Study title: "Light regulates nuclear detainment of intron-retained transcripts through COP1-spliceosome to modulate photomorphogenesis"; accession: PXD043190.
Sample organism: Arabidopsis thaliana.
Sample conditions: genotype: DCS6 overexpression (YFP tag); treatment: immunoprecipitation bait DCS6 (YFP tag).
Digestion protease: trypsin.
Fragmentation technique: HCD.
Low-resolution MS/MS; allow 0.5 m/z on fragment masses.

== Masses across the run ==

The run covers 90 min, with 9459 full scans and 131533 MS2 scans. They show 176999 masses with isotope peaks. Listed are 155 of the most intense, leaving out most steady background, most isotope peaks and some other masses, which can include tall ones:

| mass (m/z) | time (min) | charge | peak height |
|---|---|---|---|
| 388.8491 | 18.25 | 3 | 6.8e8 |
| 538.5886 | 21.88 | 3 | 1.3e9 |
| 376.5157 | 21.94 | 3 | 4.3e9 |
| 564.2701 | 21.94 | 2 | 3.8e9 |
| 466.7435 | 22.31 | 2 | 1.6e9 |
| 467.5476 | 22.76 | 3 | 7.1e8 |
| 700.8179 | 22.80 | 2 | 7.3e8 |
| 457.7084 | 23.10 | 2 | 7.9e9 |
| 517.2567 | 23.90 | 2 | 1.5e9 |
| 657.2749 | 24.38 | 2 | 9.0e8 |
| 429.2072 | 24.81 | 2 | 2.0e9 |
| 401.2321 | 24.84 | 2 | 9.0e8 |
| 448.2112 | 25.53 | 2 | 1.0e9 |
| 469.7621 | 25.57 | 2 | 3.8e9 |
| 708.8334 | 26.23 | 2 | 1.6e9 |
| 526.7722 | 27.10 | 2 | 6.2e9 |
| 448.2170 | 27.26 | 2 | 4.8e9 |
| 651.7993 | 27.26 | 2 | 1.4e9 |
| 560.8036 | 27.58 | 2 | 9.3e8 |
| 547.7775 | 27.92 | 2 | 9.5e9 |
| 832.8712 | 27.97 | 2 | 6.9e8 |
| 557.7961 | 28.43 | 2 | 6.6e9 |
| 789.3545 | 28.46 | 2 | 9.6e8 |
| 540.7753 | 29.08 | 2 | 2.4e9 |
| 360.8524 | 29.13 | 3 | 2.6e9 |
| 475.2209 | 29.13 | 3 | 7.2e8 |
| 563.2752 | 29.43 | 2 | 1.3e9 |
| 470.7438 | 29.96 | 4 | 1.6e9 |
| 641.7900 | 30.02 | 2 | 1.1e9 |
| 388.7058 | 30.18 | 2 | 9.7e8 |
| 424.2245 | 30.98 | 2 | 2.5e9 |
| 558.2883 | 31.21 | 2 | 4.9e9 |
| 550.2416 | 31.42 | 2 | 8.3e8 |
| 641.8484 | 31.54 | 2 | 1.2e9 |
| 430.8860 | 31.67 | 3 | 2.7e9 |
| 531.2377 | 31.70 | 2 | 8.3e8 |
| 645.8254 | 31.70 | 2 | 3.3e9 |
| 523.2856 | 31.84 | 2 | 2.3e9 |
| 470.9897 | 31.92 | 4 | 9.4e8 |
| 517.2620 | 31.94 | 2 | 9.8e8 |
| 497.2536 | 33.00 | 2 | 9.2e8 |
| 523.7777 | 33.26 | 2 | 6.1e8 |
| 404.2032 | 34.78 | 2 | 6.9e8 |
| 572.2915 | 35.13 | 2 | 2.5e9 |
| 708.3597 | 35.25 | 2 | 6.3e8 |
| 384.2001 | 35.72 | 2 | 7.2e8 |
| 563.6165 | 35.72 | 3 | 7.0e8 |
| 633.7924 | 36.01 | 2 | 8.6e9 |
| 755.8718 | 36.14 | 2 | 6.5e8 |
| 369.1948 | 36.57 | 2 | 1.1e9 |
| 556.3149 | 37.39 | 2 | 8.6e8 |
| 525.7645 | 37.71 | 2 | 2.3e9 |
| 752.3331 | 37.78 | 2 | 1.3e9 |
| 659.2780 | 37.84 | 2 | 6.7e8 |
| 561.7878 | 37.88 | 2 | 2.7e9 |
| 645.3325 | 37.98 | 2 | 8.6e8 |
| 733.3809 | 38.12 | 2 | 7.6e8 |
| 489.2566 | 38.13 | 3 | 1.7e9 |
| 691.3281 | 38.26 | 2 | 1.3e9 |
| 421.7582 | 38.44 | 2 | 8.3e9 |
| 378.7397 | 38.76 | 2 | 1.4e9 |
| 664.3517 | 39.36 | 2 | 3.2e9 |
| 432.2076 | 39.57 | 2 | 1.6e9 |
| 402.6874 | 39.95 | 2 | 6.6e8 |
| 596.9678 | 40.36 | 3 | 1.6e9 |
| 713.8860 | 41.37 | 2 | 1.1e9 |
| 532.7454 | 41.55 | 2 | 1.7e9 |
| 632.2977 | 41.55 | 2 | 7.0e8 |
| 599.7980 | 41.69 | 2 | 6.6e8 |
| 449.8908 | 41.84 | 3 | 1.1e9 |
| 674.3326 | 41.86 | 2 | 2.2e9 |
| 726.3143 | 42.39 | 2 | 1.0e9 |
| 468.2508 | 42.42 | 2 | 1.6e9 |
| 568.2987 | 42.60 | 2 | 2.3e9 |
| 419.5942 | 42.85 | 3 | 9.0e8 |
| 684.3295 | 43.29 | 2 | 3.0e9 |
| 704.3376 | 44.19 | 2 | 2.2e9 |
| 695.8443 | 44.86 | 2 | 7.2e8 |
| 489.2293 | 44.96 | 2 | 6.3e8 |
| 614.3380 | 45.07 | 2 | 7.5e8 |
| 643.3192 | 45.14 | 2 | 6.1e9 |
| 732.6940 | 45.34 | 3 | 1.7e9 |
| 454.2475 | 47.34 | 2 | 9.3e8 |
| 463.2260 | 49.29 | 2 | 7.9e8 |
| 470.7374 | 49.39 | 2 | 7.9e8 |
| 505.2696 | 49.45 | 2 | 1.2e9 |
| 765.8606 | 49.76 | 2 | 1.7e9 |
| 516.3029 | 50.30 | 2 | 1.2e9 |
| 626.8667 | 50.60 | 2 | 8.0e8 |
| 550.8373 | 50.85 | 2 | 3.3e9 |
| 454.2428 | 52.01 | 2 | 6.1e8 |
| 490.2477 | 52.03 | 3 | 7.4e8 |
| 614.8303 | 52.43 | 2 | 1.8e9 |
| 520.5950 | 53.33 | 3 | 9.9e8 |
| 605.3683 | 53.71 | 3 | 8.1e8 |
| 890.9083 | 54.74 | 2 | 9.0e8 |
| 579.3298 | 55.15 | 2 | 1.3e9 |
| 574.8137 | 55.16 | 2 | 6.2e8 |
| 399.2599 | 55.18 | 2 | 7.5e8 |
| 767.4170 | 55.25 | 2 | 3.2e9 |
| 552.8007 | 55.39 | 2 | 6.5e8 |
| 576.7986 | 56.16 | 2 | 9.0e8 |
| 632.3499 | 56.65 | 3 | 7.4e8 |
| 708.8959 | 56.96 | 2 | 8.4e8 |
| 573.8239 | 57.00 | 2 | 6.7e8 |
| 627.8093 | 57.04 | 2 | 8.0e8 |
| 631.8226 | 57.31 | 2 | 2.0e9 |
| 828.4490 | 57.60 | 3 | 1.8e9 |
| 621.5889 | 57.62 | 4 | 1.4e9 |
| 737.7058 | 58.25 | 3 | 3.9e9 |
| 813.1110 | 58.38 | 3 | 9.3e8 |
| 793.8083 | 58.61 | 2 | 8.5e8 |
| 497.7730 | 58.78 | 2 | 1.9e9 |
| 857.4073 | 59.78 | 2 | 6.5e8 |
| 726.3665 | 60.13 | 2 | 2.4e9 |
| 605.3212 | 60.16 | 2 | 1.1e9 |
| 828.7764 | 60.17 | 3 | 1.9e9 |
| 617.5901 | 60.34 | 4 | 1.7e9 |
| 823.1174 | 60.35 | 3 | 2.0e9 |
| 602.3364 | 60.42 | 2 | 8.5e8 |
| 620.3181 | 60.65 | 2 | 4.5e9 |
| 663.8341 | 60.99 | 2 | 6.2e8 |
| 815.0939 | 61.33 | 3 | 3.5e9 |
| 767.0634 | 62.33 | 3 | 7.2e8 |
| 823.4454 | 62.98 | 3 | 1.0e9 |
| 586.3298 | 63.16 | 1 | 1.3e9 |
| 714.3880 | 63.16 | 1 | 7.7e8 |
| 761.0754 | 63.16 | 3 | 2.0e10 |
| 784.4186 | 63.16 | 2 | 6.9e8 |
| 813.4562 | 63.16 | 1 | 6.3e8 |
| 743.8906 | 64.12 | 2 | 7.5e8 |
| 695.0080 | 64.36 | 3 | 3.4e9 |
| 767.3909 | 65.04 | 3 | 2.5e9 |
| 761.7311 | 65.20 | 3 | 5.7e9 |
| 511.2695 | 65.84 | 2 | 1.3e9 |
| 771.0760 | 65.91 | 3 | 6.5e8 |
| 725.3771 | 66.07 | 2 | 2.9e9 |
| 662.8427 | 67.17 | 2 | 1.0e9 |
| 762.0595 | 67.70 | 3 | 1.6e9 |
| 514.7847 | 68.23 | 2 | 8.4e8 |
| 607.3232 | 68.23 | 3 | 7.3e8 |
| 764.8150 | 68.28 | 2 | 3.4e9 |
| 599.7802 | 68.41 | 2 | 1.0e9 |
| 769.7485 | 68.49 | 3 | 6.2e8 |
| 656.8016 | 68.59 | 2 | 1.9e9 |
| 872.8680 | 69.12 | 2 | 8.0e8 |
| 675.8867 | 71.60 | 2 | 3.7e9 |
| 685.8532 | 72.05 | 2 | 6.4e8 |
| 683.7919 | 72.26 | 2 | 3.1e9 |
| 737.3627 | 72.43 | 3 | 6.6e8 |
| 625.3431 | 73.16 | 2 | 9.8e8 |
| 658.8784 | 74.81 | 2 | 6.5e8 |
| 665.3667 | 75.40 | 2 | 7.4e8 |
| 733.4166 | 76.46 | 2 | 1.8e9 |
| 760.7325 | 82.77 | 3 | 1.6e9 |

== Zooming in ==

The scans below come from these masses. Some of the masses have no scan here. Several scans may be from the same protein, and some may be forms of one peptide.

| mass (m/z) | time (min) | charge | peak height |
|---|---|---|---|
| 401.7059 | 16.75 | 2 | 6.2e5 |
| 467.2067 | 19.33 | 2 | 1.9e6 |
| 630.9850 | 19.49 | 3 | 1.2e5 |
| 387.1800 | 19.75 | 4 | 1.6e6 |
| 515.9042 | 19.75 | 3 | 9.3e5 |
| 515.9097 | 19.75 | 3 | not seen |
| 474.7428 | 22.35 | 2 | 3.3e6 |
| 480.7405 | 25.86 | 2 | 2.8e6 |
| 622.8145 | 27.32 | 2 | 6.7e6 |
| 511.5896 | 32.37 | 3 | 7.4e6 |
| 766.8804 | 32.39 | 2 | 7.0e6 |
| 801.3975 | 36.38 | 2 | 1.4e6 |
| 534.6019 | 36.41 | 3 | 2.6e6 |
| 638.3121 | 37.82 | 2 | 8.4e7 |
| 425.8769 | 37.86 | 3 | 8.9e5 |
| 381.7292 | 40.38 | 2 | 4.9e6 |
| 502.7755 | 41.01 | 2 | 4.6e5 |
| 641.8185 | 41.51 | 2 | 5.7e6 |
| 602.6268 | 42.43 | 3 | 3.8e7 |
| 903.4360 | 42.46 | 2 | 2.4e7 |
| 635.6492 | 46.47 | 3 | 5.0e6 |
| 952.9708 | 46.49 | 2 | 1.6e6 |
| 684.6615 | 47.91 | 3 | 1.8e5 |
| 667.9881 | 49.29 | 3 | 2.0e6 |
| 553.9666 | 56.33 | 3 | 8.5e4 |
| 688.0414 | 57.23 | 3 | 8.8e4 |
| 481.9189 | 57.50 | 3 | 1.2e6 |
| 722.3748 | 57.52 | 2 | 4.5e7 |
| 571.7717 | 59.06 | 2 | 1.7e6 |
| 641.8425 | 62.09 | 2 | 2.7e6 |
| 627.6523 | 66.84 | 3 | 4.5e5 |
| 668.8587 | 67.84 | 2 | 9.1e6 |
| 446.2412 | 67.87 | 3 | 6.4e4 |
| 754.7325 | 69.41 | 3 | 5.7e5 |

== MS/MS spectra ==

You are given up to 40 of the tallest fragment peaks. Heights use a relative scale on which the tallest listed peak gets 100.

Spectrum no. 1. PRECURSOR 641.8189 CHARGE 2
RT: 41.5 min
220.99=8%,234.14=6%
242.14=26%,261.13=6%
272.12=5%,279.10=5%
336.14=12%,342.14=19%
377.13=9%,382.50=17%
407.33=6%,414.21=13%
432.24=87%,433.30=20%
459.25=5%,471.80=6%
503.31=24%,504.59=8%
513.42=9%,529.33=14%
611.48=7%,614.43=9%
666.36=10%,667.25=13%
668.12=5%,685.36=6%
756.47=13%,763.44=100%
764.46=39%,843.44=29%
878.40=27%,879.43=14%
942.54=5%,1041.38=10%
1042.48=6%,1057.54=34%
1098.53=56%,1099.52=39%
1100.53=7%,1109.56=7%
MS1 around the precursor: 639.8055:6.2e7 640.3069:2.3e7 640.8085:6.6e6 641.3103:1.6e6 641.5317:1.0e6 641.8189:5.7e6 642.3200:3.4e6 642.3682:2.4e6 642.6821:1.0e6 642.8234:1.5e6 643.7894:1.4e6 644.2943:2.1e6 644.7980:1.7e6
Best candidate: AIGYDPYAPTSK [near certain]
Source protein: CAX-interacting protein 4 (CXIP4, Q84Y18)
Peak assignments: 234.14 (y2), 242.14 (b3), 377.13 (a4), 382.50 (y7 2+), 414.21 (y4-H2O), 432.24 (y4), 433.30 (y4 iso1), 503.31 (y5), 666.36 (y6), 763.44 (y7), 764.46 (y7 iso1), 878.40 (y8), 879.43 (y8 iso1), 1041.38 (y9), 1042.48 (y9 iso1), 1098.53 (y10), 1099.52 (y10 iso1)

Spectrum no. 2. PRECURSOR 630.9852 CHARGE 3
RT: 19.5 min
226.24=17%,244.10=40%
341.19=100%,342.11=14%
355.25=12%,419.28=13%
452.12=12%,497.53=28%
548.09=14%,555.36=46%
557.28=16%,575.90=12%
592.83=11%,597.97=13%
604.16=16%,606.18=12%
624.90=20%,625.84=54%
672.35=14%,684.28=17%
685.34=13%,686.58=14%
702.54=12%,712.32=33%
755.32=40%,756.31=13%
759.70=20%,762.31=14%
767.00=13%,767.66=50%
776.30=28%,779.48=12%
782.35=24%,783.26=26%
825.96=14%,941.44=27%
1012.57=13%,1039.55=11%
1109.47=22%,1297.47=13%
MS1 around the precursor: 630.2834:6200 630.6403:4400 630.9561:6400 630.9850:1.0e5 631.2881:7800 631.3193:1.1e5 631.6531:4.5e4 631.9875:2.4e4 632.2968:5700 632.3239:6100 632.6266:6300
Best candidate: GNNDRPKPAGEASQQPPK [near certain]
Source protein: Probable LRR receptor-like serine/threonine-protein kinase At2g16250 (At2g16250, C0LGK4)
Peak assignments: 244.10 (y2), 341.19 (y3), 452.12 (y4-NH3), 555.36 (y11 2+), 557.28 (b5), 604.16 (b12 2+), 624.90 (precursor-H2O 3+), 684.28 (y6), 712.32 (b14 2+), 755.32 (y7), 756.31 (y7 iso1), 767.00 (b15-H2O 2+), 776.30 (b15 2+), 782.35 (b7), 941.44 (y9), 1012.57 (y10), 1109.47 (y11)

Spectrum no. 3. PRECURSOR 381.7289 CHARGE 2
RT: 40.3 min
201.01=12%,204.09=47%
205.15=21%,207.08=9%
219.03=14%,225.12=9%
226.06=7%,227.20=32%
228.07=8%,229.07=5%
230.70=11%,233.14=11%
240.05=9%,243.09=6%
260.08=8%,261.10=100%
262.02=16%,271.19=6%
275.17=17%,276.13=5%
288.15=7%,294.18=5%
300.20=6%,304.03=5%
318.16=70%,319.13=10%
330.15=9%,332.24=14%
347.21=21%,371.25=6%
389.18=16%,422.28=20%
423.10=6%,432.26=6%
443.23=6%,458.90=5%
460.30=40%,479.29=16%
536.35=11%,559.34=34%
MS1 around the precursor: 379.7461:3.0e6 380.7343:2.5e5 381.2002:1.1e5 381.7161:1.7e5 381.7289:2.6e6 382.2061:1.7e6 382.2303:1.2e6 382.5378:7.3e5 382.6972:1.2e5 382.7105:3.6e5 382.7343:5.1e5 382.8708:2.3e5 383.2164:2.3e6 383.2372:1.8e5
Best candidate: LFLGGAGK [very likely]
Source protein: Chalcone--flavanone isomerase 2 (CHI2, Q9FKW3)
Peak assignments: 204.09 (y2), 233.14 (a2), 243.09 (b2-H2O), 261.10 (b2), 275.17 (y3), 332.24 (y4), 389.18 (y5), 559.34 (b6)

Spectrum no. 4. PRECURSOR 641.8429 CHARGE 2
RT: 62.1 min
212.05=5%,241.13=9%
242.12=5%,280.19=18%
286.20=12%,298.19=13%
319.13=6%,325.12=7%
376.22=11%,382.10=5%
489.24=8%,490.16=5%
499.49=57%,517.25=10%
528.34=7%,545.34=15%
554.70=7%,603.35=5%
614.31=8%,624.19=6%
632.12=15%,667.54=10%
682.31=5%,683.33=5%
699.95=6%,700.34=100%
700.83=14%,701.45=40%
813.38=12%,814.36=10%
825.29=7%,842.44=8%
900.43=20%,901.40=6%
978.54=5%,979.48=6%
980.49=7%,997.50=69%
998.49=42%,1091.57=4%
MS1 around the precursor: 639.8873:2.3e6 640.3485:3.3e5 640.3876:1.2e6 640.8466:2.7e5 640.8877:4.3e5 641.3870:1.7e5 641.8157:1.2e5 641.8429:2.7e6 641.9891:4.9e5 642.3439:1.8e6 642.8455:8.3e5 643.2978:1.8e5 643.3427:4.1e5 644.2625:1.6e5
Best candidate: SVVPSIPNLGYH [near certain]
Source protein: Pentatricopeptide repeat-containing protein At1g02150 (At1g02150, Q8LPS6)
Peak assignments: 286.20 (b3), 319.13 (y2), 376.22 (y3), 489.24 (y4), 499.49 (y9 2+), 603.35 (y5), 682.31 (y6-H2O), 700.34 (y6), 813.38 (y7), 900.43 (y8), 901.40 (y8 iso1), 979.48 (y9-H2O), 980.49 (y9-NH3), 997.50 (y9), 998.49 (y9 iso1)

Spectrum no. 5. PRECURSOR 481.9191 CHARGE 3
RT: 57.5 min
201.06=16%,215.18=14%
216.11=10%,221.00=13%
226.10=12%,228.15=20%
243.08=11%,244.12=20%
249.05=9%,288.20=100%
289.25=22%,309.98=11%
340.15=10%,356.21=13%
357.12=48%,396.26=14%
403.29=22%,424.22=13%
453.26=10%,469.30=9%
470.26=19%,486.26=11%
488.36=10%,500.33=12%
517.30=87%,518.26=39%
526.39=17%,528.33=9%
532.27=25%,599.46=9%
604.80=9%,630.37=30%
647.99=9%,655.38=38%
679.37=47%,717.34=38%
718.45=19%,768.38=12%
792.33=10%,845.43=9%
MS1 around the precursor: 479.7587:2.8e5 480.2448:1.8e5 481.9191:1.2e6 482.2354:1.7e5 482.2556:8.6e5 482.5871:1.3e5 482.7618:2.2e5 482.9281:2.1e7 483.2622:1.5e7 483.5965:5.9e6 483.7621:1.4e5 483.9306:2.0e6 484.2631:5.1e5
Best candidate: INELEQSINDLR [near certain]
Source protein: Heat shock factor-binding protein (HSBP, Q8GW48)
Peak assignments: 228.15 (b2), 288.20 (y2), 340.15 (b3-NH3), 357.12 (b3), 403.29 (y3), 453.26 (b4-NH3), 470.26 (b4), 517.30 (y4), 518.26 (y4 iso1), 630.37 (y5), 717.34 (y6), 718.45 (y6 iso1), 845.43 (y7)

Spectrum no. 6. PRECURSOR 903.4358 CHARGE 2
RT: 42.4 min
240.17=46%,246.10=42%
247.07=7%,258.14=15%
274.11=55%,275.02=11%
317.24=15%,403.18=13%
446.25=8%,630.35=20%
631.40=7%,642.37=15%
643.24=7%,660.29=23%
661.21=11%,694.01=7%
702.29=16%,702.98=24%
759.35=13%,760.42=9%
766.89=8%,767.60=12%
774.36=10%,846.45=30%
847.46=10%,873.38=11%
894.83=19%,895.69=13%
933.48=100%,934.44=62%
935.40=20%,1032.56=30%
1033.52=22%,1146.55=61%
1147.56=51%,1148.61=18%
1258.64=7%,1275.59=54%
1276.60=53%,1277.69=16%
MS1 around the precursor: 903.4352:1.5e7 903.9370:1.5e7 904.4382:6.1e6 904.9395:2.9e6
Best candidate: SWEKENVSSEALEAAR [near certain]
Source protein: Large ribosomal subunit protein uL16z (RPL10A, Q93VT9) (or a close relative)
Peak assignments: 246.10 (y2 or a2), 274.11 (b2), 317.24 (y3), 403.18 (b3), 446.25 (y4), 630.35 (y6), 631.40 (y6 iso1), 642.37 (b5-H2O), 660.29 (b5), 661.21 (b5 iso1), 702.29 (y13 2+), 759.35 (y7), 766.89 (y14 2+), 774.36 (b6), 846.45 (y8), 847.46 (y8 iso1), 873.38 (b7), 933.48 (y9), 934.44 (y9 iso1), 1032.56 (y10), 1033.52 (y10 iso1), 1146.55 (y11), 1147.56 (y11 iso1), 1258.64 (y12-NH3), 1275.59 (y12), 1276.60 (y12 iso1)

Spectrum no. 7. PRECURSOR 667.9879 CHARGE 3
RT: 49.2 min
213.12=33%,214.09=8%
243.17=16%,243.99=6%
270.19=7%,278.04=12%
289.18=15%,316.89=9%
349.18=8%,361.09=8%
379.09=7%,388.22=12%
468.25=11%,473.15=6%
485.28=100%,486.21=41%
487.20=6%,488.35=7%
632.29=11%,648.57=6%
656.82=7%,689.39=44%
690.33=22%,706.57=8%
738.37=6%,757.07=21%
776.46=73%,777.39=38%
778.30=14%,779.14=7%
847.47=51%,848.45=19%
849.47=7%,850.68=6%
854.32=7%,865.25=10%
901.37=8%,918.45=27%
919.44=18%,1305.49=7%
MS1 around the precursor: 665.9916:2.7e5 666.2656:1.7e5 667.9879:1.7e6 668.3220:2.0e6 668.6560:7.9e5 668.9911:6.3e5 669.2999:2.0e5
Best candidate: unknown

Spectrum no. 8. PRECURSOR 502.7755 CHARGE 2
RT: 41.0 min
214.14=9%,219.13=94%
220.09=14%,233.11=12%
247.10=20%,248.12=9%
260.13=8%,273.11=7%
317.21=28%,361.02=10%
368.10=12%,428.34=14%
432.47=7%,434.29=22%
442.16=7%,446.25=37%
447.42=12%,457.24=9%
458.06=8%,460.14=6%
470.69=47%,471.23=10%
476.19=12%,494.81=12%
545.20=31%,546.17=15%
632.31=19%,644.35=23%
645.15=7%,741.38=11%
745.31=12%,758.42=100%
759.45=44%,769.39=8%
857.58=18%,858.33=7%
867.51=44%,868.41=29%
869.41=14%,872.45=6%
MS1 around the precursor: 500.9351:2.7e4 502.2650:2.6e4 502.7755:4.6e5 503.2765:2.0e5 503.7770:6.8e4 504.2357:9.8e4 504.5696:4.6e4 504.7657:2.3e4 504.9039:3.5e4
Best candidate: M[Oxidation]VNVVEGLK [near certain]
Source protein: F10B6.11 (Q9LQV9)
Peak assignments: 219.13 (a2), 247.10 (b2), 260.13 (y2), 273.11 (y5 2+), 317.21 (y3), 361.02 (b3), 442.16 (b4-H2O), 446.25 (y4), 447.42 (y4 iso1), 460.14 (b4), 545.20 (y5), 644.35 (y6), 741.38 (y7-NH3), 745.31 (b7), 758.42 (y7), 759.45 (y7 iso1), 857.58 (y8)

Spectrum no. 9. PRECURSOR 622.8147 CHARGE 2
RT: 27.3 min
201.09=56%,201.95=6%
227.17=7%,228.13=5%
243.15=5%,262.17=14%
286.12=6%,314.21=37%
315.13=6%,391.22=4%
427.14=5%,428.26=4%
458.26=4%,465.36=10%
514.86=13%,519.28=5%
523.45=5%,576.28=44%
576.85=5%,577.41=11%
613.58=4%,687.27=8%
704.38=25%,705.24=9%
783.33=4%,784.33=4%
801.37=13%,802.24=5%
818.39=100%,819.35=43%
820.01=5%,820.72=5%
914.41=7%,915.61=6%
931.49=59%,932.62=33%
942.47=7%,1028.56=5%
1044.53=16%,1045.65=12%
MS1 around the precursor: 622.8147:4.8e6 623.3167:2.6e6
Best candidate: AEIINQGQESR [near certain]
Source protein: Long-chain-fatty-acid--[acyl-carrier-protein] ligase AEE15, chloroplastic (AAE15, Q8W471)
Peak assignments: 201.09 (b2), 262.17 (y2), 286.12 (a3), 314.21 (b3), 391.22 (y3), 427.14 (b4), 519.28 (y4), 576.28 (y5), 687.27 (y6-NH3), 704.38 (y6), 705.24 (y6 iso1), 801.37 (y7-NH3), 802.24 (y7-NH3 iso1), 818.39 (y7), 819.35 (y7 iso1), 914.41 (y8-NH3), 931.49 (y8), 932.62 (y8 iso1), 1044.53 (y9), 1045.65 (y9 iso1)

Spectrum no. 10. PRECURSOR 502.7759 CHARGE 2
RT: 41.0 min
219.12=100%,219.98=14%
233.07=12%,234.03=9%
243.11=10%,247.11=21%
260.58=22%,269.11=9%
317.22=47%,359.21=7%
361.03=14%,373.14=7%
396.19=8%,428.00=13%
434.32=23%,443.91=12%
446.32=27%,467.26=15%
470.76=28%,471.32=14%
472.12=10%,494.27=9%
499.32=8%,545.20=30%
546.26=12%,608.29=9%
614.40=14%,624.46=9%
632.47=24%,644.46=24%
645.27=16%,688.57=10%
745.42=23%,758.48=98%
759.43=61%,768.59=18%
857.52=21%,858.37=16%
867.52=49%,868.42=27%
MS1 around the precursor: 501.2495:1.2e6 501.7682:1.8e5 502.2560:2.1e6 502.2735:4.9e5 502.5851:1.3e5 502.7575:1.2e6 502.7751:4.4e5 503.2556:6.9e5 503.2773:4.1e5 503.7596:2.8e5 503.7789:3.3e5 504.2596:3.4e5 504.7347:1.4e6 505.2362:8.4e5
The same precursor as scan 8 and at about the same time. Recurring here: scan 8's b3, b7, y3, y4, y5, y6, y7 and y8.
Best candidate: M[Oxidation]VNVVEGLK [near certain]
Source protein: F10B6.11 (Q9LQV9)
Peak assignments: 219.12 (a2), 247.11 (b2), 317.22 (y3), 361.03 (b3), 446.32 (y4), 545.20 (y5), 546.26 (y5 iso1), 644.46 (y6), 745.42 (b7), 758.48 (y7), 759.43 (y7 iso1), 857.52 (y8)

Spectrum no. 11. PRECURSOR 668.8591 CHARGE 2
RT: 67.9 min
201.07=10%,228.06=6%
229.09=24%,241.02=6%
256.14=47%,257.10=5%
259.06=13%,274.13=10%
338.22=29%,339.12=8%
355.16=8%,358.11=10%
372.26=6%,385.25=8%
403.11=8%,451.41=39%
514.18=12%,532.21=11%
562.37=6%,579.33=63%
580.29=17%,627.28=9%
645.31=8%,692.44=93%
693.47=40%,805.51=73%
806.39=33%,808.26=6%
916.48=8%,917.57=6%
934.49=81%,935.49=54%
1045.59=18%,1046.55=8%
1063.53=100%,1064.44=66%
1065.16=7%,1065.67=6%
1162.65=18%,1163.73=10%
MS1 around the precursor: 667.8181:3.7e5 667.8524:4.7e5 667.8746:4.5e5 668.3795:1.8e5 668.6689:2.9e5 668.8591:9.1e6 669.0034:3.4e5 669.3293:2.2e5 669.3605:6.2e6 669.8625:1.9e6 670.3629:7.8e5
Best candidate: SSVEELLQIYR [near certain]
Source protein: Long-chain-fatty-acid--[acyl-carrier-protein] ligase AEE15, chloroplastic (AAE15, Q8W471)
Peak assignments: 256.14 (b3-H2O), 274.13 (b3), 338.22 (y2), 385.25 (b4-H2O), 403.11 (b4), 451.41 (y3), 514.18 (b5-H2O), 532.21 (b5), 562.37 (y4-NH3), 579.33 (y4), 580.29 (y4 iso1), 627.28 (b6-H2O), 645.31 (b6), 692.44 (y5), 693.47 (y5 iso1), 805.51 (y6), 806.39 (y6 iso1), 916.48 (y7-H2O), 934.49 (y7), 935.49 (y7 iso1), 1045.59 (y8-H2O), 1063.53 (y8), 1064.44 (y8 iso1), 1162.65 (y9 or b10)

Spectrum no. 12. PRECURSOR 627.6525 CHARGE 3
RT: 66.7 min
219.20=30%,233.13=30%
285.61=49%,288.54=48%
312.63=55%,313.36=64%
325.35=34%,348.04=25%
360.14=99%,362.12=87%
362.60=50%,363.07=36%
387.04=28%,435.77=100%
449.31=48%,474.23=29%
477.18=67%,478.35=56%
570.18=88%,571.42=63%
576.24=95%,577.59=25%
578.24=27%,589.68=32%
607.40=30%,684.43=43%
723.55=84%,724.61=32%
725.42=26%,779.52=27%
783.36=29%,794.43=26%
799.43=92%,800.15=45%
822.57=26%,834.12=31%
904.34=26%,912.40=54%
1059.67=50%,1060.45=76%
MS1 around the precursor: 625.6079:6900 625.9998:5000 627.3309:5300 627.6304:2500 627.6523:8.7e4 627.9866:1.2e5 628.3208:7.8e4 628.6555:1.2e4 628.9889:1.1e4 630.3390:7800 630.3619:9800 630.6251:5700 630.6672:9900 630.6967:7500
Best candidate: VPQGGHFVFIDNPIGFH [near certain]
Source protein: 1-acylglycerol-3-phosphate O-acyltransferase (At4g24160, O22975)
Peak assignments: 325.35 (b3), 360.14 (y3), 570.18 (y5), 576.24 (b6), 684.43 (y6), 723.55 (b7), 724.61 (b7 iso1), 799.43 (y7), 822.57 (b8), 912.40 (y8), 1059.67 (y9)

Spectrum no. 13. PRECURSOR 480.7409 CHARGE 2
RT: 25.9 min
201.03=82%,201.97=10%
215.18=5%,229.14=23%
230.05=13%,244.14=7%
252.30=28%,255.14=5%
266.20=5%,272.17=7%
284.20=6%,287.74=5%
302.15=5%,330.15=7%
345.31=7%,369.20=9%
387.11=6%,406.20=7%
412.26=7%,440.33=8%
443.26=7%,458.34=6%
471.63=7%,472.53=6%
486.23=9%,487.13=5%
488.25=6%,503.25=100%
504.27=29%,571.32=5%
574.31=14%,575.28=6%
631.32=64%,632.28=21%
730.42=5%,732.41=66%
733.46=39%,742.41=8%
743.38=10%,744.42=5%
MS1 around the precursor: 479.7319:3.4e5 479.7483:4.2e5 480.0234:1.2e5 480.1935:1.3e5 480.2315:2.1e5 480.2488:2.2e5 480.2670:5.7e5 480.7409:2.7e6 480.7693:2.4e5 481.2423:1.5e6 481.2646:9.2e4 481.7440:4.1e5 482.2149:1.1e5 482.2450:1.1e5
Best candidate: DLTGAPSSGR [near certain]
Source protein: glucan endo-1,3-beta-D-glucosidase (AXX17_At3g50020, A0A178VAF7)
Peak assignments: 201.03 (a2), 215.18 (y2-NH3), 229.14 (b2), 252.30 (y5 2+), 287.74 (y6 2+), 330.15 (b3), 369.20 (b4-H2O), 387.11 (b4), 406.20 (y4), 440.33 (b5-H2O), 458.34 (b5), 486.23 (y5-NH3), 503.25 (y5), 504.27 (y5 iso1), 574.31 (y6), 575.28 (y6 iso1), 631.32 (y7), 632.28 (y7 iso1), 732.41 (y8), 733.46 (y8 iso1)

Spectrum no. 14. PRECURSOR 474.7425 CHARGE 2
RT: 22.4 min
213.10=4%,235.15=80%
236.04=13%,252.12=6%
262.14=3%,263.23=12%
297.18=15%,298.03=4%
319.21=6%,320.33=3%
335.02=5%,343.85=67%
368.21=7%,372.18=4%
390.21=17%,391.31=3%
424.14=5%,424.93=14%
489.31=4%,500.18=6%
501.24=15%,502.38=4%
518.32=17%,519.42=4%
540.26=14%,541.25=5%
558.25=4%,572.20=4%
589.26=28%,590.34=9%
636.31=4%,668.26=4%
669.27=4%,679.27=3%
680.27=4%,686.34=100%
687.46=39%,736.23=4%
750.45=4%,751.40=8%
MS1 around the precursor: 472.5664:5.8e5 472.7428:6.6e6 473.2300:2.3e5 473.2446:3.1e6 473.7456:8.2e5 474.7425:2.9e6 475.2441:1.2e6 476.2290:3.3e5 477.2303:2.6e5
Best candidate: YVPAQAGDK [near certain]
Source protein: Long-chain-fatty-acid--[acyl-carrier-protein] ligase AEE15, chloroplastic (AAE15, Q8W471)
Peak assignments: 235.15 (a2), 262.14 (y2), 263.23 (b2), 319.21 (y3), 343.85 (y7 2+), 372.18 (y4-H2O), 390.21 (y4), 391.31 (y4 iso1), 501.24 (y5-NH3), 502.38 (y5-NH3 iso1), 518.32 (y5), 519.42 (y5 iso1), 589.26 (y6), 590.34 (y6 iso1), 686.34 (y7)

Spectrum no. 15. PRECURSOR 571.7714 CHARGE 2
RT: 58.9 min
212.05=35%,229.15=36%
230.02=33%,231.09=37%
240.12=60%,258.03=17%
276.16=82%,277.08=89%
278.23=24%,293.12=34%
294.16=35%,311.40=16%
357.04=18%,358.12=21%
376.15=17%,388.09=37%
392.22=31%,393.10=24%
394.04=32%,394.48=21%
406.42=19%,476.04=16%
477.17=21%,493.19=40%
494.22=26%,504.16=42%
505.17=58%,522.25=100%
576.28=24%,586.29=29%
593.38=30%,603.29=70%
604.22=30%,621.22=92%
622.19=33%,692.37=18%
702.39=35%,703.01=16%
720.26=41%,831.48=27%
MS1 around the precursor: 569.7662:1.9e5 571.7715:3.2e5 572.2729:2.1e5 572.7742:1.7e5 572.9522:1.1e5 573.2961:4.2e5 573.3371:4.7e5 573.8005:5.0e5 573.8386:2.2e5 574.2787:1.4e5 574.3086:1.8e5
Best candidate: QTYEVVEQF [near certain]
Source protein: DEAD-box ATP-dependent RNA helicase 35 (RH35, Q9LU46)
Peak assignments: 212.05 (b2-H2O), 276.16 (y2-H2O), 294.16 (y2), 376.15 (b3-NH3), 393.10 (b3), 522.25 (y4), 621.22 (y5), 622.19 (y5 iso1), 720.26 (b6)

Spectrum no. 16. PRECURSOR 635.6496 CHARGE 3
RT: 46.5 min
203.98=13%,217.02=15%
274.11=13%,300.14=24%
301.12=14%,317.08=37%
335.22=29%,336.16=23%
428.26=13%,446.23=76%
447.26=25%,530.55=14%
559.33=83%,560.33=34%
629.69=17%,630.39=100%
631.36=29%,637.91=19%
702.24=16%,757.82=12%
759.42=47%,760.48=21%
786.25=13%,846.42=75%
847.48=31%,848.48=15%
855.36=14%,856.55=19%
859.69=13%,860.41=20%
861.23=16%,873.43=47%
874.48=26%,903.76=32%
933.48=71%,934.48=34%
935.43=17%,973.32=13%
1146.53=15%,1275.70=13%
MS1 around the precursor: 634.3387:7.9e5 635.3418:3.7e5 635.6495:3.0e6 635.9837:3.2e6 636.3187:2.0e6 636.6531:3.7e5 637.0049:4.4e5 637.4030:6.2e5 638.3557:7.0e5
Relative to scan 6, this peptide measures about 99.07 Da heavier. Shared peaks include scan 6's y3, y4, y6, y8, y9 and y13 2+. Shifted by that mass: scan 6's b6 to 873.43 (b7 here).
Best candidate: VSWEKENVSSEALEAAR [near certain]
Source protein: Large ribosomal subunit protein uL16z (RPL10A, Q93VT9) (or a close relative)
Peak assignments: 300.14 (y3-NH3), 317.08 (y3), 428.26 (y4-H2O), 446.23 (y4), 447.26 (y4 iso1), 530.55 (b9 2+), 559.33 (y5), 560.33 (y5 iso1), 630.39 (y6), 631.36 (y6 iso1), 702.24 (y13 2+), 759.42 (y7 or b6), 846.42 (y8), 847.48 (y8 iso1), 855.36 (b7-H2O), 860.41 (y15 2+), 873.43 (b7), 874.48 (b7 iso1), 903.76 (y16 2+), 933.48 (y9), 934.48 (y9 iso1), 1146.53 (b10 or y11), 1275.70 (y12 or b11)

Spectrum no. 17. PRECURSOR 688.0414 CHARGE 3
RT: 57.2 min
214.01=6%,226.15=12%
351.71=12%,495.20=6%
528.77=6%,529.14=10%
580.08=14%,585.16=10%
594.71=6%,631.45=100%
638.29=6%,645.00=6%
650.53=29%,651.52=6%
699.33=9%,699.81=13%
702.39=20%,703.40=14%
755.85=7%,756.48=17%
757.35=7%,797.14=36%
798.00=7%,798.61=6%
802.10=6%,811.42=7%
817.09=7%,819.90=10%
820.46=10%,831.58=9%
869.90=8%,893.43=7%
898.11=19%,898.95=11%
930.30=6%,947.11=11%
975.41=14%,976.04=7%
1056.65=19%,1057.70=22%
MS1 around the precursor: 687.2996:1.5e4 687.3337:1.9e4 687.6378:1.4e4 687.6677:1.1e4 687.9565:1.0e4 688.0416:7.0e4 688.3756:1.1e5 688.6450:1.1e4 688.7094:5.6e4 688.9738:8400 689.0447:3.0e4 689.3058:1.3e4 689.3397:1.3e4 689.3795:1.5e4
Best candidate: IGPGVQIVELPKEPQNMGR [near certain]
Source protein: RRM domain-containing protein (C24_LOCUS15513, A0A5S9XK88)
Peak assignments: 351.71 (y6 2+), 529.14 (y9 2+), 580.08 (y15 3+), 585.16 (y10 2+), 631.45 (y17 3+), 699.81 (y12 2+), 702.39 (y6), 755.85 (y13 2+), 819.90 (y14 2+), 831.58 (y7), 869.90 (y15 2+), 893.43 (b9), 898.11 (y16 2+), 975.41 (y18 2+), 1056.65 (y9)

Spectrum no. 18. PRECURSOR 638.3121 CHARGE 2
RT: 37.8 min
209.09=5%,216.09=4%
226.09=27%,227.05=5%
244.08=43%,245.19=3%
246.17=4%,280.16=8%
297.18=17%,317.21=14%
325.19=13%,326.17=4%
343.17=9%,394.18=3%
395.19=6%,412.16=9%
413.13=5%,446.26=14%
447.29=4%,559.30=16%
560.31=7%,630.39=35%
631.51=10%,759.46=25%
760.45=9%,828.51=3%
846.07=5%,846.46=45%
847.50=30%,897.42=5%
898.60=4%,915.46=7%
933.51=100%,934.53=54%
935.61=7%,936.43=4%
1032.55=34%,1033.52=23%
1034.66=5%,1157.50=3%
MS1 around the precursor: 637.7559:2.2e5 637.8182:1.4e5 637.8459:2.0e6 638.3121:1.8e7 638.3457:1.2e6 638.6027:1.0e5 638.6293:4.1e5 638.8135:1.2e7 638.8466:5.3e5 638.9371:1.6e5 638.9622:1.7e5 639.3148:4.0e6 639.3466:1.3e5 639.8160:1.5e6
Relative to scan 6, the neutral mass is about 530.25 Da lighter. Shared peaks include that scan's y3, y4, y6, y7, y8, y9 and y10. Shifted by that mass: scan 6's b6 to 244.08 (b2 here), b7 to 343.17 (b3 here).
Best candidate: ENVSSEALEAAR [near certain]
Source protein: Large ribosomal subunit protein uL16z (RPL10A, Q93VT9) (or a close relative)
Peak assignments: 216.09 (a2), 226.09 (b2-H2O), 244.08 (b2), 246.17 (y2), 317.21 (y3), 325.19 (b3-H2O), 343.17 (b3), 412.16 (b4-H2O), 446.26 (y4), 447.29 (y4 iso1), 559.30 (y5), 560.31 (y5 iso1), 630.39 (y6), 631.51 (y6 iso1), 759.46 (y7), 760.45 (y7 iso1), 828.51 (y8-H2O), 846.46 (y8), 847.50 (y8 iso1), 915.46 (y9-H2O), 933.51 (y9), 934.53 (y9 iso1), 1032.55 (y10), 1033.52 (y10 iso1)

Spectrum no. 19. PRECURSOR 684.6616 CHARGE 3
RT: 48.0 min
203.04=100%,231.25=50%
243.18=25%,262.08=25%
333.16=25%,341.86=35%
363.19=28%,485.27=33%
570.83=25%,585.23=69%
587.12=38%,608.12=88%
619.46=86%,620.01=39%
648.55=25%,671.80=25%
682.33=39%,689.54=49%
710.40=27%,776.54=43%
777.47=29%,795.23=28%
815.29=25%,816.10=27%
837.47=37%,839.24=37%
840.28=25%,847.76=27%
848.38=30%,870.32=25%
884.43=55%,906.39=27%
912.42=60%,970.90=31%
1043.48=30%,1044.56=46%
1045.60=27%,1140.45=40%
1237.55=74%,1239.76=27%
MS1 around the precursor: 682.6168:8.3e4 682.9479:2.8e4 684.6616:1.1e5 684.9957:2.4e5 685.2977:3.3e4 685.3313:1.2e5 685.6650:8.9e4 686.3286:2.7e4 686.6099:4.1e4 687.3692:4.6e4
Best candidate: TEFGHKDPPGFETYLADK [near certain]
Source protein: AT4g34920/F11I11_160 (T11I11.160, Q9SW43)
Peak assignments: 203.04 (a2), 231.25 (b2), 262.08 (y2), 333.16 (y3), 570.83 (y10 2+), 608.12 (y16 3+), 619.46 (y11 2+), 671.80 (b12 2+), 682.33 (b6-H2O), 710.40 (y6), 795.23 (b14-H2O 2+ or b14-NH3 2+), 815.29 (b7), 839.24 (y7), 840.28 (y7 iso1), 912.42 (b8), 1043.48 (y9), 1140.45 (y10), 1237.55 (y11)

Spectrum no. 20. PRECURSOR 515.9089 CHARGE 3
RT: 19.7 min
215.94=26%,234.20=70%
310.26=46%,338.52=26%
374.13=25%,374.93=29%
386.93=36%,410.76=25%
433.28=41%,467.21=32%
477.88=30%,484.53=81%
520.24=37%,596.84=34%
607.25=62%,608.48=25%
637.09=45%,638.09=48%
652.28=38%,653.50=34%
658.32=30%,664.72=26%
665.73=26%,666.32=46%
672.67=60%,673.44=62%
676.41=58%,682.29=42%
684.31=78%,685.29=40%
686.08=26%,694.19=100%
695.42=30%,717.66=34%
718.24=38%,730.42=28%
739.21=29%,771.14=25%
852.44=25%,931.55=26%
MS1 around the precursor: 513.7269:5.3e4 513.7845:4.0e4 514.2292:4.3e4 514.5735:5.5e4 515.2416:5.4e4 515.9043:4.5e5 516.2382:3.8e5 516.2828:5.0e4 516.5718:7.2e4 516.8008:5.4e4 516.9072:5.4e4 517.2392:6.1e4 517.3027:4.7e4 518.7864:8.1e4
Best candidate: SIDGHSSPASSSAQSK [near certain]
Source protein: Kinesin-like protein KIN-7K, chloroplastic (KIN7K, F4J8L3)
Peak assignments: 234.20 (y2), 374.13 (y8-H2O 2+), 433.28 (y4), 520.24 (y5), 607.25 (y6), 664.72 (y14-NH3 2+ or y14-H2O 2+), 673.44 (y14 2+), 684.31 (b7), 685.29 (b7 iso1), 694.19 (y7), 852.44 (b9)

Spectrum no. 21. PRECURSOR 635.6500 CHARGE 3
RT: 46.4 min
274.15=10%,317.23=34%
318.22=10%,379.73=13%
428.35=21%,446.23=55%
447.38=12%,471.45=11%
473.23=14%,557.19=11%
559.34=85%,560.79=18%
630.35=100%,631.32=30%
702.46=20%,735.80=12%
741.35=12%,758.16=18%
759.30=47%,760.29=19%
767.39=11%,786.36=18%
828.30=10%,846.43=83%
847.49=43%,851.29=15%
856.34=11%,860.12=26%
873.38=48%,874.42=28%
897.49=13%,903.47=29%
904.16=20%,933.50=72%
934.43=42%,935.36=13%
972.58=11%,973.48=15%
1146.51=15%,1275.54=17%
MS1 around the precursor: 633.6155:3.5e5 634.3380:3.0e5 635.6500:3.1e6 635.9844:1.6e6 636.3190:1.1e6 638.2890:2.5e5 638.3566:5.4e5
The same precursor as scan 16 and at about the same time. Shared peaks include that scan's y3, y4, y5, y8, y9, y13 2+, y15 2+ and y16 2+.
Best candidate: VSWEKENVSSEALEAAR [near certain]
Source protein: Large ribosomal subunit protein uL16z (RPL10A, Q93VT9) (or a close relative)
Peak assignments: 317.23 (y3), 446.23 (y4), 447.38 (y4 iso1), 559.34 (y5), 630.35 (y6 or b5), 702.46 (y13 2+), 741.35 (b6-H2O or y7-H2O), 759.30 (b6 or y7), 786.36 (b14-NH3 2+ or b14-H2O 2+), 846.43 (y8), 847.49 (y8 iso1), 856.34 (b7-NH3), 860.12 (y15 2+), 873.38 (b7), 874.42 (b7 iso1), 903.47 (y16 2+), 933.50 (y9), 934.43 (y9 iso1), 972.58 (b8), 1146.51 (y11 or b10), 1275.54 (b11 or y12)

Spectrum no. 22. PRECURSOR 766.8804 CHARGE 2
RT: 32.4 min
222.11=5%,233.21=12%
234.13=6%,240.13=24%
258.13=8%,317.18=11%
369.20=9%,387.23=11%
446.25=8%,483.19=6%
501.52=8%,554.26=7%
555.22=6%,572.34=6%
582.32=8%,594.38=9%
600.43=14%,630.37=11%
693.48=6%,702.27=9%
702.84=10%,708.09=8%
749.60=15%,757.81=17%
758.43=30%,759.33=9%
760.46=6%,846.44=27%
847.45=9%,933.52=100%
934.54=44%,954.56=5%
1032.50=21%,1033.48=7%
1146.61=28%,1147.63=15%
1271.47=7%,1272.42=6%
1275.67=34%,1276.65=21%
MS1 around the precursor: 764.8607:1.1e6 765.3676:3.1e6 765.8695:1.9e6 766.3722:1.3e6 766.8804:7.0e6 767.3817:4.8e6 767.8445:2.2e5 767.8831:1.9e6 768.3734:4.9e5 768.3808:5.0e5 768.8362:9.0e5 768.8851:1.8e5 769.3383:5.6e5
Compared with scan 18, the neutral mass is about 257.14 Da heavier. The peaks in common include that scan's y3, y4, y6, y8, y9 and y10. Shifted by that mass: that scan's b3 to 600.43 (b5 here).
Best candidate: EKENVSSEALEAAR [near certain]
Source protein: Large ribosomal subunit protein uL16z (RPL10A, Q93VT9) (or a close relative)
Peak assignments: 240.13 (b2-H2O), 258.13 (b2), 317.18 (y3), 369.20 (b3-H2O), 387.23 (b3), 446.25 (y4), 483.19 (b4-H2O), 572.34 (a5), 582.32 (b5-H2O), 600.43 (b5), 630.37 (y6), 693.48 (y13-H2O 2+), 702.84 (y13 2+), 757.81 (precursor-H2O 2+), 846.44 (y8), 847.45 (y8 iso1), 933.52 (y9), 934.54 (y9 iso1), 1032.50 (y10), 1033.48 (y10 iso1), 1146.61 (y11), 1147.63 (y11 iso1), 1275.67 (y12), 1276.65 (y12 iso1)

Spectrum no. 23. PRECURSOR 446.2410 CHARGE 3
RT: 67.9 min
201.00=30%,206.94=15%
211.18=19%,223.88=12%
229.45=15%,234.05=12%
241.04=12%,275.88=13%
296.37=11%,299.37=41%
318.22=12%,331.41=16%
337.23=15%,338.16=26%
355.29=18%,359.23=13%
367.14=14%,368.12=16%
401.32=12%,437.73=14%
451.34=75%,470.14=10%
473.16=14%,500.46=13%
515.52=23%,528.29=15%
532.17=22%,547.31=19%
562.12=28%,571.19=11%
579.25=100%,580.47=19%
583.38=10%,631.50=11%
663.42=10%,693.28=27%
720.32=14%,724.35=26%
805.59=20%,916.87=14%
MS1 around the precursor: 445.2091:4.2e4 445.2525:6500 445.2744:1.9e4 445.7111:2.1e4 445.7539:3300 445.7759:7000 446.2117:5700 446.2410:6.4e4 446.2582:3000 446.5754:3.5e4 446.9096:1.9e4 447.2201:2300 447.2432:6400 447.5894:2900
The same neutral mass as scan 11, in a different charge state and at about the same time. The peaks in common include that scan's b5, y2, y3, y4 and y6.
Best candidate: SSVEELLQIYR [very likely]
Source protein: Long-chain-fatty-acid--[acyl-carrier-protein] ligase AEE15, chloroplastic (AAE15, Q8W471)
Peak assignments: 338.16 (y2), 451.34 (y3), 500.46 (b9 2+), 532.17 (b5), 579.25 (y4), 805.59 (y6)

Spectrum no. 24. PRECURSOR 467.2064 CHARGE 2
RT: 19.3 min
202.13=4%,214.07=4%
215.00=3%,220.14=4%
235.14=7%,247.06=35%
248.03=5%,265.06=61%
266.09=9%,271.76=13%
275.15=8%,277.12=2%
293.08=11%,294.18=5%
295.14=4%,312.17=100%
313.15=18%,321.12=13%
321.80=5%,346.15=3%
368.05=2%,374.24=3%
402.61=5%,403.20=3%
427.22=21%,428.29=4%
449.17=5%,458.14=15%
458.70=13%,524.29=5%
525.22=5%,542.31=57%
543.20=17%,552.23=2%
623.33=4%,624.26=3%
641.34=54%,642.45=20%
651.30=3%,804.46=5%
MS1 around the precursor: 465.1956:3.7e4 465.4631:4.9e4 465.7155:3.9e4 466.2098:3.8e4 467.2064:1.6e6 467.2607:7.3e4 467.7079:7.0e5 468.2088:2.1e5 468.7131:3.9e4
Best candidate: EYVDDHR [near certain]
Source protein: Small ribosomal subunit protein uS8z/uS8w (RPS15AA, P42798) (or a close relative)
Peak assignments: 265.06 (a2), 271.76 (y4 2+), 275.15 (b2-H2O), 293.08 (b2), 312.17 (y2), 321.12 (y5 2+), 374.24 (b3-H2O), 427.22 (y3), 428.29 (y3 iso1), 458.14 (precursor-H2O 2+), 524.29 (y4-H2O), 525.22 (y4-NH3), 542.31 (y4), 543.20 (y4 iso1), 623.33 (y5-H2O), 641.34 (y5), 642.45 (y5 iso1), 804.46 (y6)

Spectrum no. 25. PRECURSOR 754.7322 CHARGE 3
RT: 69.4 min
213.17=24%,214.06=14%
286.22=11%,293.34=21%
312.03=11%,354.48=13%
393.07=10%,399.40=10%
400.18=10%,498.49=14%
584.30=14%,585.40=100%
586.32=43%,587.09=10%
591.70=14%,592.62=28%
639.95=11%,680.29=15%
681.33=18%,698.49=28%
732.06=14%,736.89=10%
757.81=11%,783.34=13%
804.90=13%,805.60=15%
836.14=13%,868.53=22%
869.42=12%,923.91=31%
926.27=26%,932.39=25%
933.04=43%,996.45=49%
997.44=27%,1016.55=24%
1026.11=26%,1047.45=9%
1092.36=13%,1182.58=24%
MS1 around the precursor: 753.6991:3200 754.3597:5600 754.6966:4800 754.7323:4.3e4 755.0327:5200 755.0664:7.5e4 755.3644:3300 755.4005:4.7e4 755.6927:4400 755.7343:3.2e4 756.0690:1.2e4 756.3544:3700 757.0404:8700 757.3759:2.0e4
Best candidate: IVWPGTHDSATNDIGIPLISR [very likely]
Source protein: AT4g34920/F11I11_160 (T11I11.160, Q9SW43)
Peak assignments: 213.17 (b2), 293.34 (y5 2+), 399.40 (b3), 585.40 (y5), 586.32 (y5 iso1), 698.49 (y6), 736.89 (y14 2+), 783.34 (b15 2+), 804.90 (y15 2+), 868.53 (y8), 869.42 (y8 iso1), 932.39 (y18 2+), 1016.55 (y19-H2O 2+)

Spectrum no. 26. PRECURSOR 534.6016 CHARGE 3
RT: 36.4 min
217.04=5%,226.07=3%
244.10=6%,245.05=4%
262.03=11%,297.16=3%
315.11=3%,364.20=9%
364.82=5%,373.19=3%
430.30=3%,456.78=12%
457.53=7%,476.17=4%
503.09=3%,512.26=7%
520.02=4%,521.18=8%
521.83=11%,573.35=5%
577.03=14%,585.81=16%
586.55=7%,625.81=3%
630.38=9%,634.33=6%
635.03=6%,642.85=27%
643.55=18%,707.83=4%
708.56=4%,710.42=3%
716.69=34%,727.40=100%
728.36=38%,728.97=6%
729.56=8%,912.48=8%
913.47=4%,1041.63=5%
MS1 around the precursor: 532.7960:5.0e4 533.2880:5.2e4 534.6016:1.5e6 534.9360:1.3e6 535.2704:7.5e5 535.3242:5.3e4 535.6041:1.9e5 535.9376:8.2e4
Best candidate: GLFNEEGKPGPTAER [near certain]
Source protein: glucan endo-1,3-beta-D-glucosidase (AXX17_At3g50020, A0A178VAF7)
Peak assignments: 364.20 (y7 2+), 456.78 (y9 2+), 476.17 (y4), 521.18 (y10 2+), 573.35 (y5), 577.03 (y11-H2O 2+), 585.81 (y11 2+), 630.38 (y6), 642.85 (y12 2+), 710.42 (y7-NH3), 716.69 (y13 2+), 727.40 (y7), 728.36 (y7 iso1), 912.48 (y9), 913.47 (y9 iso1), 1041.63 (y10)

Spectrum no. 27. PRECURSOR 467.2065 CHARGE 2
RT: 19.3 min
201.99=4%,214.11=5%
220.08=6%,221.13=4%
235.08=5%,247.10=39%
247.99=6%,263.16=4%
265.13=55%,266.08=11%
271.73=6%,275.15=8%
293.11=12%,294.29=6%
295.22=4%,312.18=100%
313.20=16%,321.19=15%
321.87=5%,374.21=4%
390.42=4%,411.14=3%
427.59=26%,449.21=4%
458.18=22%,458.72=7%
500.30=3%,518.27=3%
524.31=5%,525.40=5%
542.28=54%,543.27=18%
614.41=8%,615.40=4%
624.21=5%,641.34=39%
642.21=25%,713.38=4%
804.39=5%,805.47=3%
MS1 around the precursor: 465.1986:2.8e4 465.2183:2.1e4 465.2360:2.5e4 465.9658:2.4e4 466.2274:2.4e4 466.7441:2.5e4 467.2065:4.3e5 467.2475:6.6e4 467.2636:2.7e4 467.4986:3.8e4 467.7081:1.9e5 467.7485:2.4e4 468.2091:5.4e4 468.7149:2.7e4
The same precursor as scan 24 and at about the same time. Shared peaks include that scan's b2, y2, y4, y4 2+, y5, y5 2+ and y6.
Best candidate: EYVDDHR [near certain]
Source protein: Small ribosomal subunit protein uS8z/uS8w (RPS15AA, P42798) (or a close relative)
Peak assignments: 265.13 (a2), 271.73 (y4 2+), 275.15 (b2-H2O), 293.11 (b2), 312.18 (y2), 321.19 (y5 2+), 374.21 (b3-H2O), 458.18 (precursor-H2O 2+), 524.31 (y4-H2O), 542.28 (y4), 543.27 (y4 iso1), 624.21 (y5-NH3), 641.34 (y5), 804.39 (y6), 805.47 (y6 iso1)

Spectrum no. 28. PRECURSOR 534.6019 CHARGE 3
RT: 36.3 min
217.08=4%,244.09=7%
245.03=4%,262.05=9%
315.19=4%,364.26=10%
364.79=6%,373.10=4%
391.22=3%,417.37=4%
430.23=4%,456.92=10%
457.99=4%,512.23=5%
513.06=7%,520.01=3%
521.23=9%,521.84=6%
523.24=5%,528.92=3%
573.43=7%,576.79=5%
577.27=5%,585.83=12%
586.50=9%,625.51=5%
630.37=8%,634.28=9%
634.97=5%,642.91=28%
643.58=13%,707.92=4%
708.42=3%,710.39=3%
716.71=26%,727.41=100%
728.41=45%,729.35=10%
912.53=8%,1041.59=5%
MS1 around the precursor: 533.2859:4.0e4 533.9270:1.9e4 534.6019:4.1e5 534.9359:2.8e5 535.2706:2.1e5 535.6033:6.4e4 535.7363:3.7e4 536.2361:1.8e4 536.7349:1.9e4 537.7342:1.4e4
Same precursor as scan 26 and at about the same time. Shared peaks include scan 26's y7 2+, y9, y9 2+, y10, y10 2+, y11 2+, y12 2+ and y13 2+.
Best candidate: GLFNEEGKPGPTAER [near certain]
Source protein: glucan endo-1,3-beta-D-glucosidase (AXX17_At3g50020, A0A178VAF7)
Peak assignments: 364.26 (y7 2+), 456.92 (y9 2+), 521.23 (y10 2+), 573.43 (y5), 576.79 (y11-H2O 2+), 585.83 (y11 2+), 630.37 (y6), 634.28 (y12-NH3 2+ or y12-H2O 2+), 642.91 (y12 2+), 710.39 (y7-NH3), 716.71 (y13 2+), 727.41 (y7), 728.41 (y7 iso1), 912.53 (y9), 1041.59 (y10)

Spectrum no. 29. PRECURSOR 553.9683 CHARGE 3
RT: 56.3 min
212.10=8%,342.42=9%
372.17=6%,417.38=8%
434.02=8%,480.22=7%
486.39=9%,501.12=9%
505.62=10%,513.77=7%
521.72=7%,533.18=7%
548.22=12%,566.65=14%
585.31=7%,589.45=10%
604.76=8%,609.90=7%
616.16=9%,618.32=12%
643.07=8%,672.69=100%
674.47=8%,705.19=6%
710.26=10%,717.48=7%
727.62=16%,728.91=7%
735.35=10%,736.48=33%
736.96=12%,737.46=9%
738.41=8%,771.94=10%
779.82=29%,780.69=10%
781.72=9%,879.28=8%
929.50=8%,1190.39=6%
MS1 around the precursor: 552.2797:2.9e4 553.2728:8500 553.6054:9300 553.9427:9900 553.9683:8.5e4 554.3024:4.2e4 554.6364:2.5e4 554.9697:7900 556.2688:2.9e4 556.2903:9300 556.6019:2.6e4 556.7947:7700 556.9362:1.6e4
Best candidate: TSQLVRDELDSLGVK [near certain]
Source protein: hypothetical protein (AT9943_LOCUS9940, A0A7G2EF54)
Peak assignments: 486.39 (y5-NH3), 521.72 (b9 2+), 548.22 (precursor-H2O 3+), 566.65 (y10 2+), 616.16 (y11 2+), 618.32 (y6), 672.69 (y12 2+), 727.62 (y13-H2O 2+), 736.48 (y13 2+), 779.82 (y14 2+), 929.50 (b8)

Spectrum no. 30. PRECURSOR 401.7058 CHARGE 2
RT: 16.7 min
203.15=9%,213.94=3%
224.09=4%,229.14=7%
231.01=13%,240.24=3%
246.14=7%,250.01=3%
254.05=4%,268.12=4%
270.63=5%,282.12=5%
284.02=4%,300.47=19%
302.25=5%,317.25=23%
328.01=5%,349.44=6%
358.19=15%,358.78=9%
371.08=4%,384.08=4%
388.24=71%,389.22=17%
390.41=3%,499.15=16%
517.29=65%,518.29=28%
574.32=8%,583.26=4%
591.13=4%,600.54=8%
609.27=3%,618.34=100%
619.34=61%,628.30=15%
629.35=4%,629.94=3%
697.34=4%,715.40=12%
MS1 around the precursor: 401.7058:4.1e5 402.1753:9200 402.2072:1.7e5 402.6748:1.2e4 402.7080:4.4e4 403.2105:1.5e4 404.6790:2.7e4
Best candidate: SPTEAAAR [near certain]
Source protein: Oxygen-evolving enhancer protein 3-2, chloroplastic (PSBQ2, Q41932)
Peak assignments: 229.14 (y2-NH3), 246.14 (y2), 268.12 (b3-H2O), 317.25 (y3), 358.19 (y7 2+), 388.24 (y4), 389.22 (y4 iso1), 517.29 (y5), 518.29 (y5 iso1), 618.34 (y6), 628.30 (b7), 629.35 (b7 iso1), 697.34 (y7-H2O), 715.40 (y7)

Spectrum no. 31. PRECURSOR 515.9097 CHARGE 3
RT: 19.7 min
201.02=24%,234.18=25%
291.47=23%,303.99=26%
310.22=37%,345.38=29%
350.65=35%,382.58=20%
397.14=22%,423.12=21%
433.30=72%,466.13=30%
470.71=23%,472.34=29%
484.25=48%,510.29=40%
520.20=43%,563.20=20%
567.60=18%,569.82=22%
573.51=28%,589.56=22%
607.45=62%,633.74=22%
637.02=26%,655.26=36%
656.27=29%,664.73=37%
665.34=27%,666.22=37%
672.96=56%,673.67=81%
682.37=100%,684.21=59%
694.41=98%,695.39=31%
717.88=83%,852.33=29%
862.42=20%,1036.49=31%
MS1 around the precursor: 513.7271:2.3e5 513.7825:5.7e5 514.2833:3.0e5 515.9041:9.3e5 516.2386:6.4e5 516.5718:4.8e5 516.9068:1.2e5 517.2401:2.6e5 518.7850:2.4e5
The same precursor as scan 20 and at about the same time. Recurring here: that scan's b7, b9, y2, y4, y5, y6, y7 and y14 2+.
Best candidate: SIDGHSSPASSSAQSK [near certain]
Source protein: Kinesin-like protein KIN-7K, chloroplastic (KIN7K, F4J8L3)
Peak assignments: 201.02 (b2), 234.18 (y2), 433.30 (y4), 470.71 (b10 2+), 520.20 (y5), 607.45 (y6), 673.67 (y14 2+), 684.21 (b7), 694.41 (y7), 695.39 (y7 iso1), 852.33 (b9), 862.42 (y9), 1036.49 (y11)

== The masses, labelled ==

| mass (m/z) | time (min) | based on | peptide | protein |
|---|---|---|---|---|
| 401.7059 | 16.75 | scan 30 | SPTEAAAR | PSBQ2 |
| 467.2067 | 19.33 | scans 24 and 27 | EYVDDHR | RPS15AA (or a close relative) |
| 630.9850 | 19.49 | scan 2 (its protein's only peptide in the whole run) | GNNDRPKPAGEASQQPPK | At2g16250 (rests on one peptide) |
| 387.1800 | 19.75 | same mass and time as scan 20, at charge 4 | SIDGHSSPASSSAQSK | KIN7K |
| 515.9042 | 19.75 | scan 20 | SIDGHSSPASSSAQSK | KIN7K |
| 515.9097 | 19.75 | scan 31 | SIDGHSSPASSSAQSK | KIN7K |
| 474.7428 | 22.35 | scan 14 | YVPAQAGDK | AAE15 |
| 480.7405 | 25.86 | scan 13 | DLTGAPSSGR | glucan endo-1,3-beta-D-glucosidase (A0A178VAF7) |
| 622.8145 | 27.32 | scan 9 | AEIINQGQESR | AAE15 |
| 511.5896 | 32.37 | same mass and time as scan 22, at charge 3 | EKENVSSEALEAAR | RPL10A (or a close relative) |
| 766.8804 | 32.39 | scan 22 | EKENVSSEALEAAR | RPL10A (or a close relative) |
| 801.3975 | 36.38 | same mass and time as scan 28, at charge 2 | GLFNEEGKPGPTAER | glucan endo-1,3-beta-D-glucosidase (A0A178VAF7) |
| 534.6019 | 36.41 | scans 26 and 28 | GLFNEEGKPGPTAER | glucan endo-1,3-beta-D-glucosidase (A0A178VAF7) |
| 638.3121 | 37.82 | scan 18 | ENVSSEALEAAR | RPL10A (or a close relative) |
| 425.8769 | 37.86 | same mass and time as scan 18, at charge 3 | ENVSSEALEAAR | RPL10A (or a close relative) |
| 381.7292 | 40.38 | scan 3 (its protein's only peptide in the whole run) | LFLGGAGK | CHI2 (rests on one peptide) |
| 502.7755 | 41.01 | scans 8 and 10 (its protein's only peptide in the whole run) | M[Oxidation]VNVVEGLK | F10B6.11 (Q9LQV9) (rests on one peptide) |
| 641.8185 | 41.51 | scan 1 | AIGYDPYAPTSK | CXIP4 |
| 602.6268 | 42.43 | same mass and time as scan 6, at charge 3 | SWEKENVSSEALEAAR | RPL10A (or a close relative) |
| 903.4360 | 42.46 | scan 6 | SWEKENVSSEALEAAR | RPL10A (or a close relative) |
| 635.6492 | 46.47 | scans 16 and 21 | VSWEKENVSSEALEAAR | RPL10A (or a close relative) |
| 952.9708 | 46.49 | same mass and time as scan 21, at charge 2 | VSWEKENVSSEALEAAR | RPL10A (or a close relative) |
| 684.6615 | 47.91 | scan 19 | TEFGHKDPPGFETYLADK | T11I11.160 |
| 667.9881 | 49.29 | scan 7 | unassigned | - |
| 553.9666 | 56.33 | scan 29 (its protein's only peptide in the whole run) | TSQLVRDELDSLGVK | hypothetical protein (A0A7G2EF54) (rests on one peptide) |
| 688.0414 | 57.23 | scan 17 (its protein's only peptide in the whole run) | IGPGVQIVELPKEPQNMGR | RRM domain-containing protein (A0A5S9XK88) (rests on one peptide) |
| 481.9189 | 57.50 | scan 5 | INELEQSINDLR | HSBP |
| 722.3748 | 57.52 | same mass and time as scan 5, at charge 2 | INELEQSINDLR | HSBP |
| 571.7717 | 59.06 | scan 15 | QTYEVVEQF | RH35 |
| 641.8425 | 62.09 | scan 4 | SVVPSIPNLGYH | At1g02150 |
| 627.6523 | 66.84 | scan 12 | VPQGGHFVFIDNPIGFH | At4g24160 |
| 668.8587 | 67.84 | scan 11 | SSVEELLQIYR | AAE15 |
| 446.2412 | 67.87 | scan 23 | SSVEELLQIYR | AAE15 |
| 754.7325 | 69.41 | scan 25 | IVWPGTHDSATNDIGIPLISR | T11I11.160 |

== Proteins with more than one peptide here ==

- Scans 6, 16, 18, 21 and 22: 4 peptides of Large ribosomal subunit protein uL16z (RPL10A, Q93VT9). These scans cover residues 53-69 of its 220 residues. Each could also come from a close relative.
- Scans 9, 11, 14 and 23: 3 peptides of Long-chain-fatty-acid--[acyl-carrier-protein] ligase AEE15, chloroplastic (AAE15, Q8W471). These scans cover residues 185-195, 249-259 and 314-322 of its 727 residues.
- Scans 13, 26 and 28: 2 peptides of glucan endo-1,3-beta-D-glucosidase (AXX17_At3g50020, A0A178VAF7). These scans cover residues 167-176 and 312-326 of its 449 residues.
- Scans 19 and 25: 2 peptides of AT4g34920/F11I11_160 (T11I11.160, Q9SW43). These scans cover residues 60-80 and 146-163 of its 318 residues.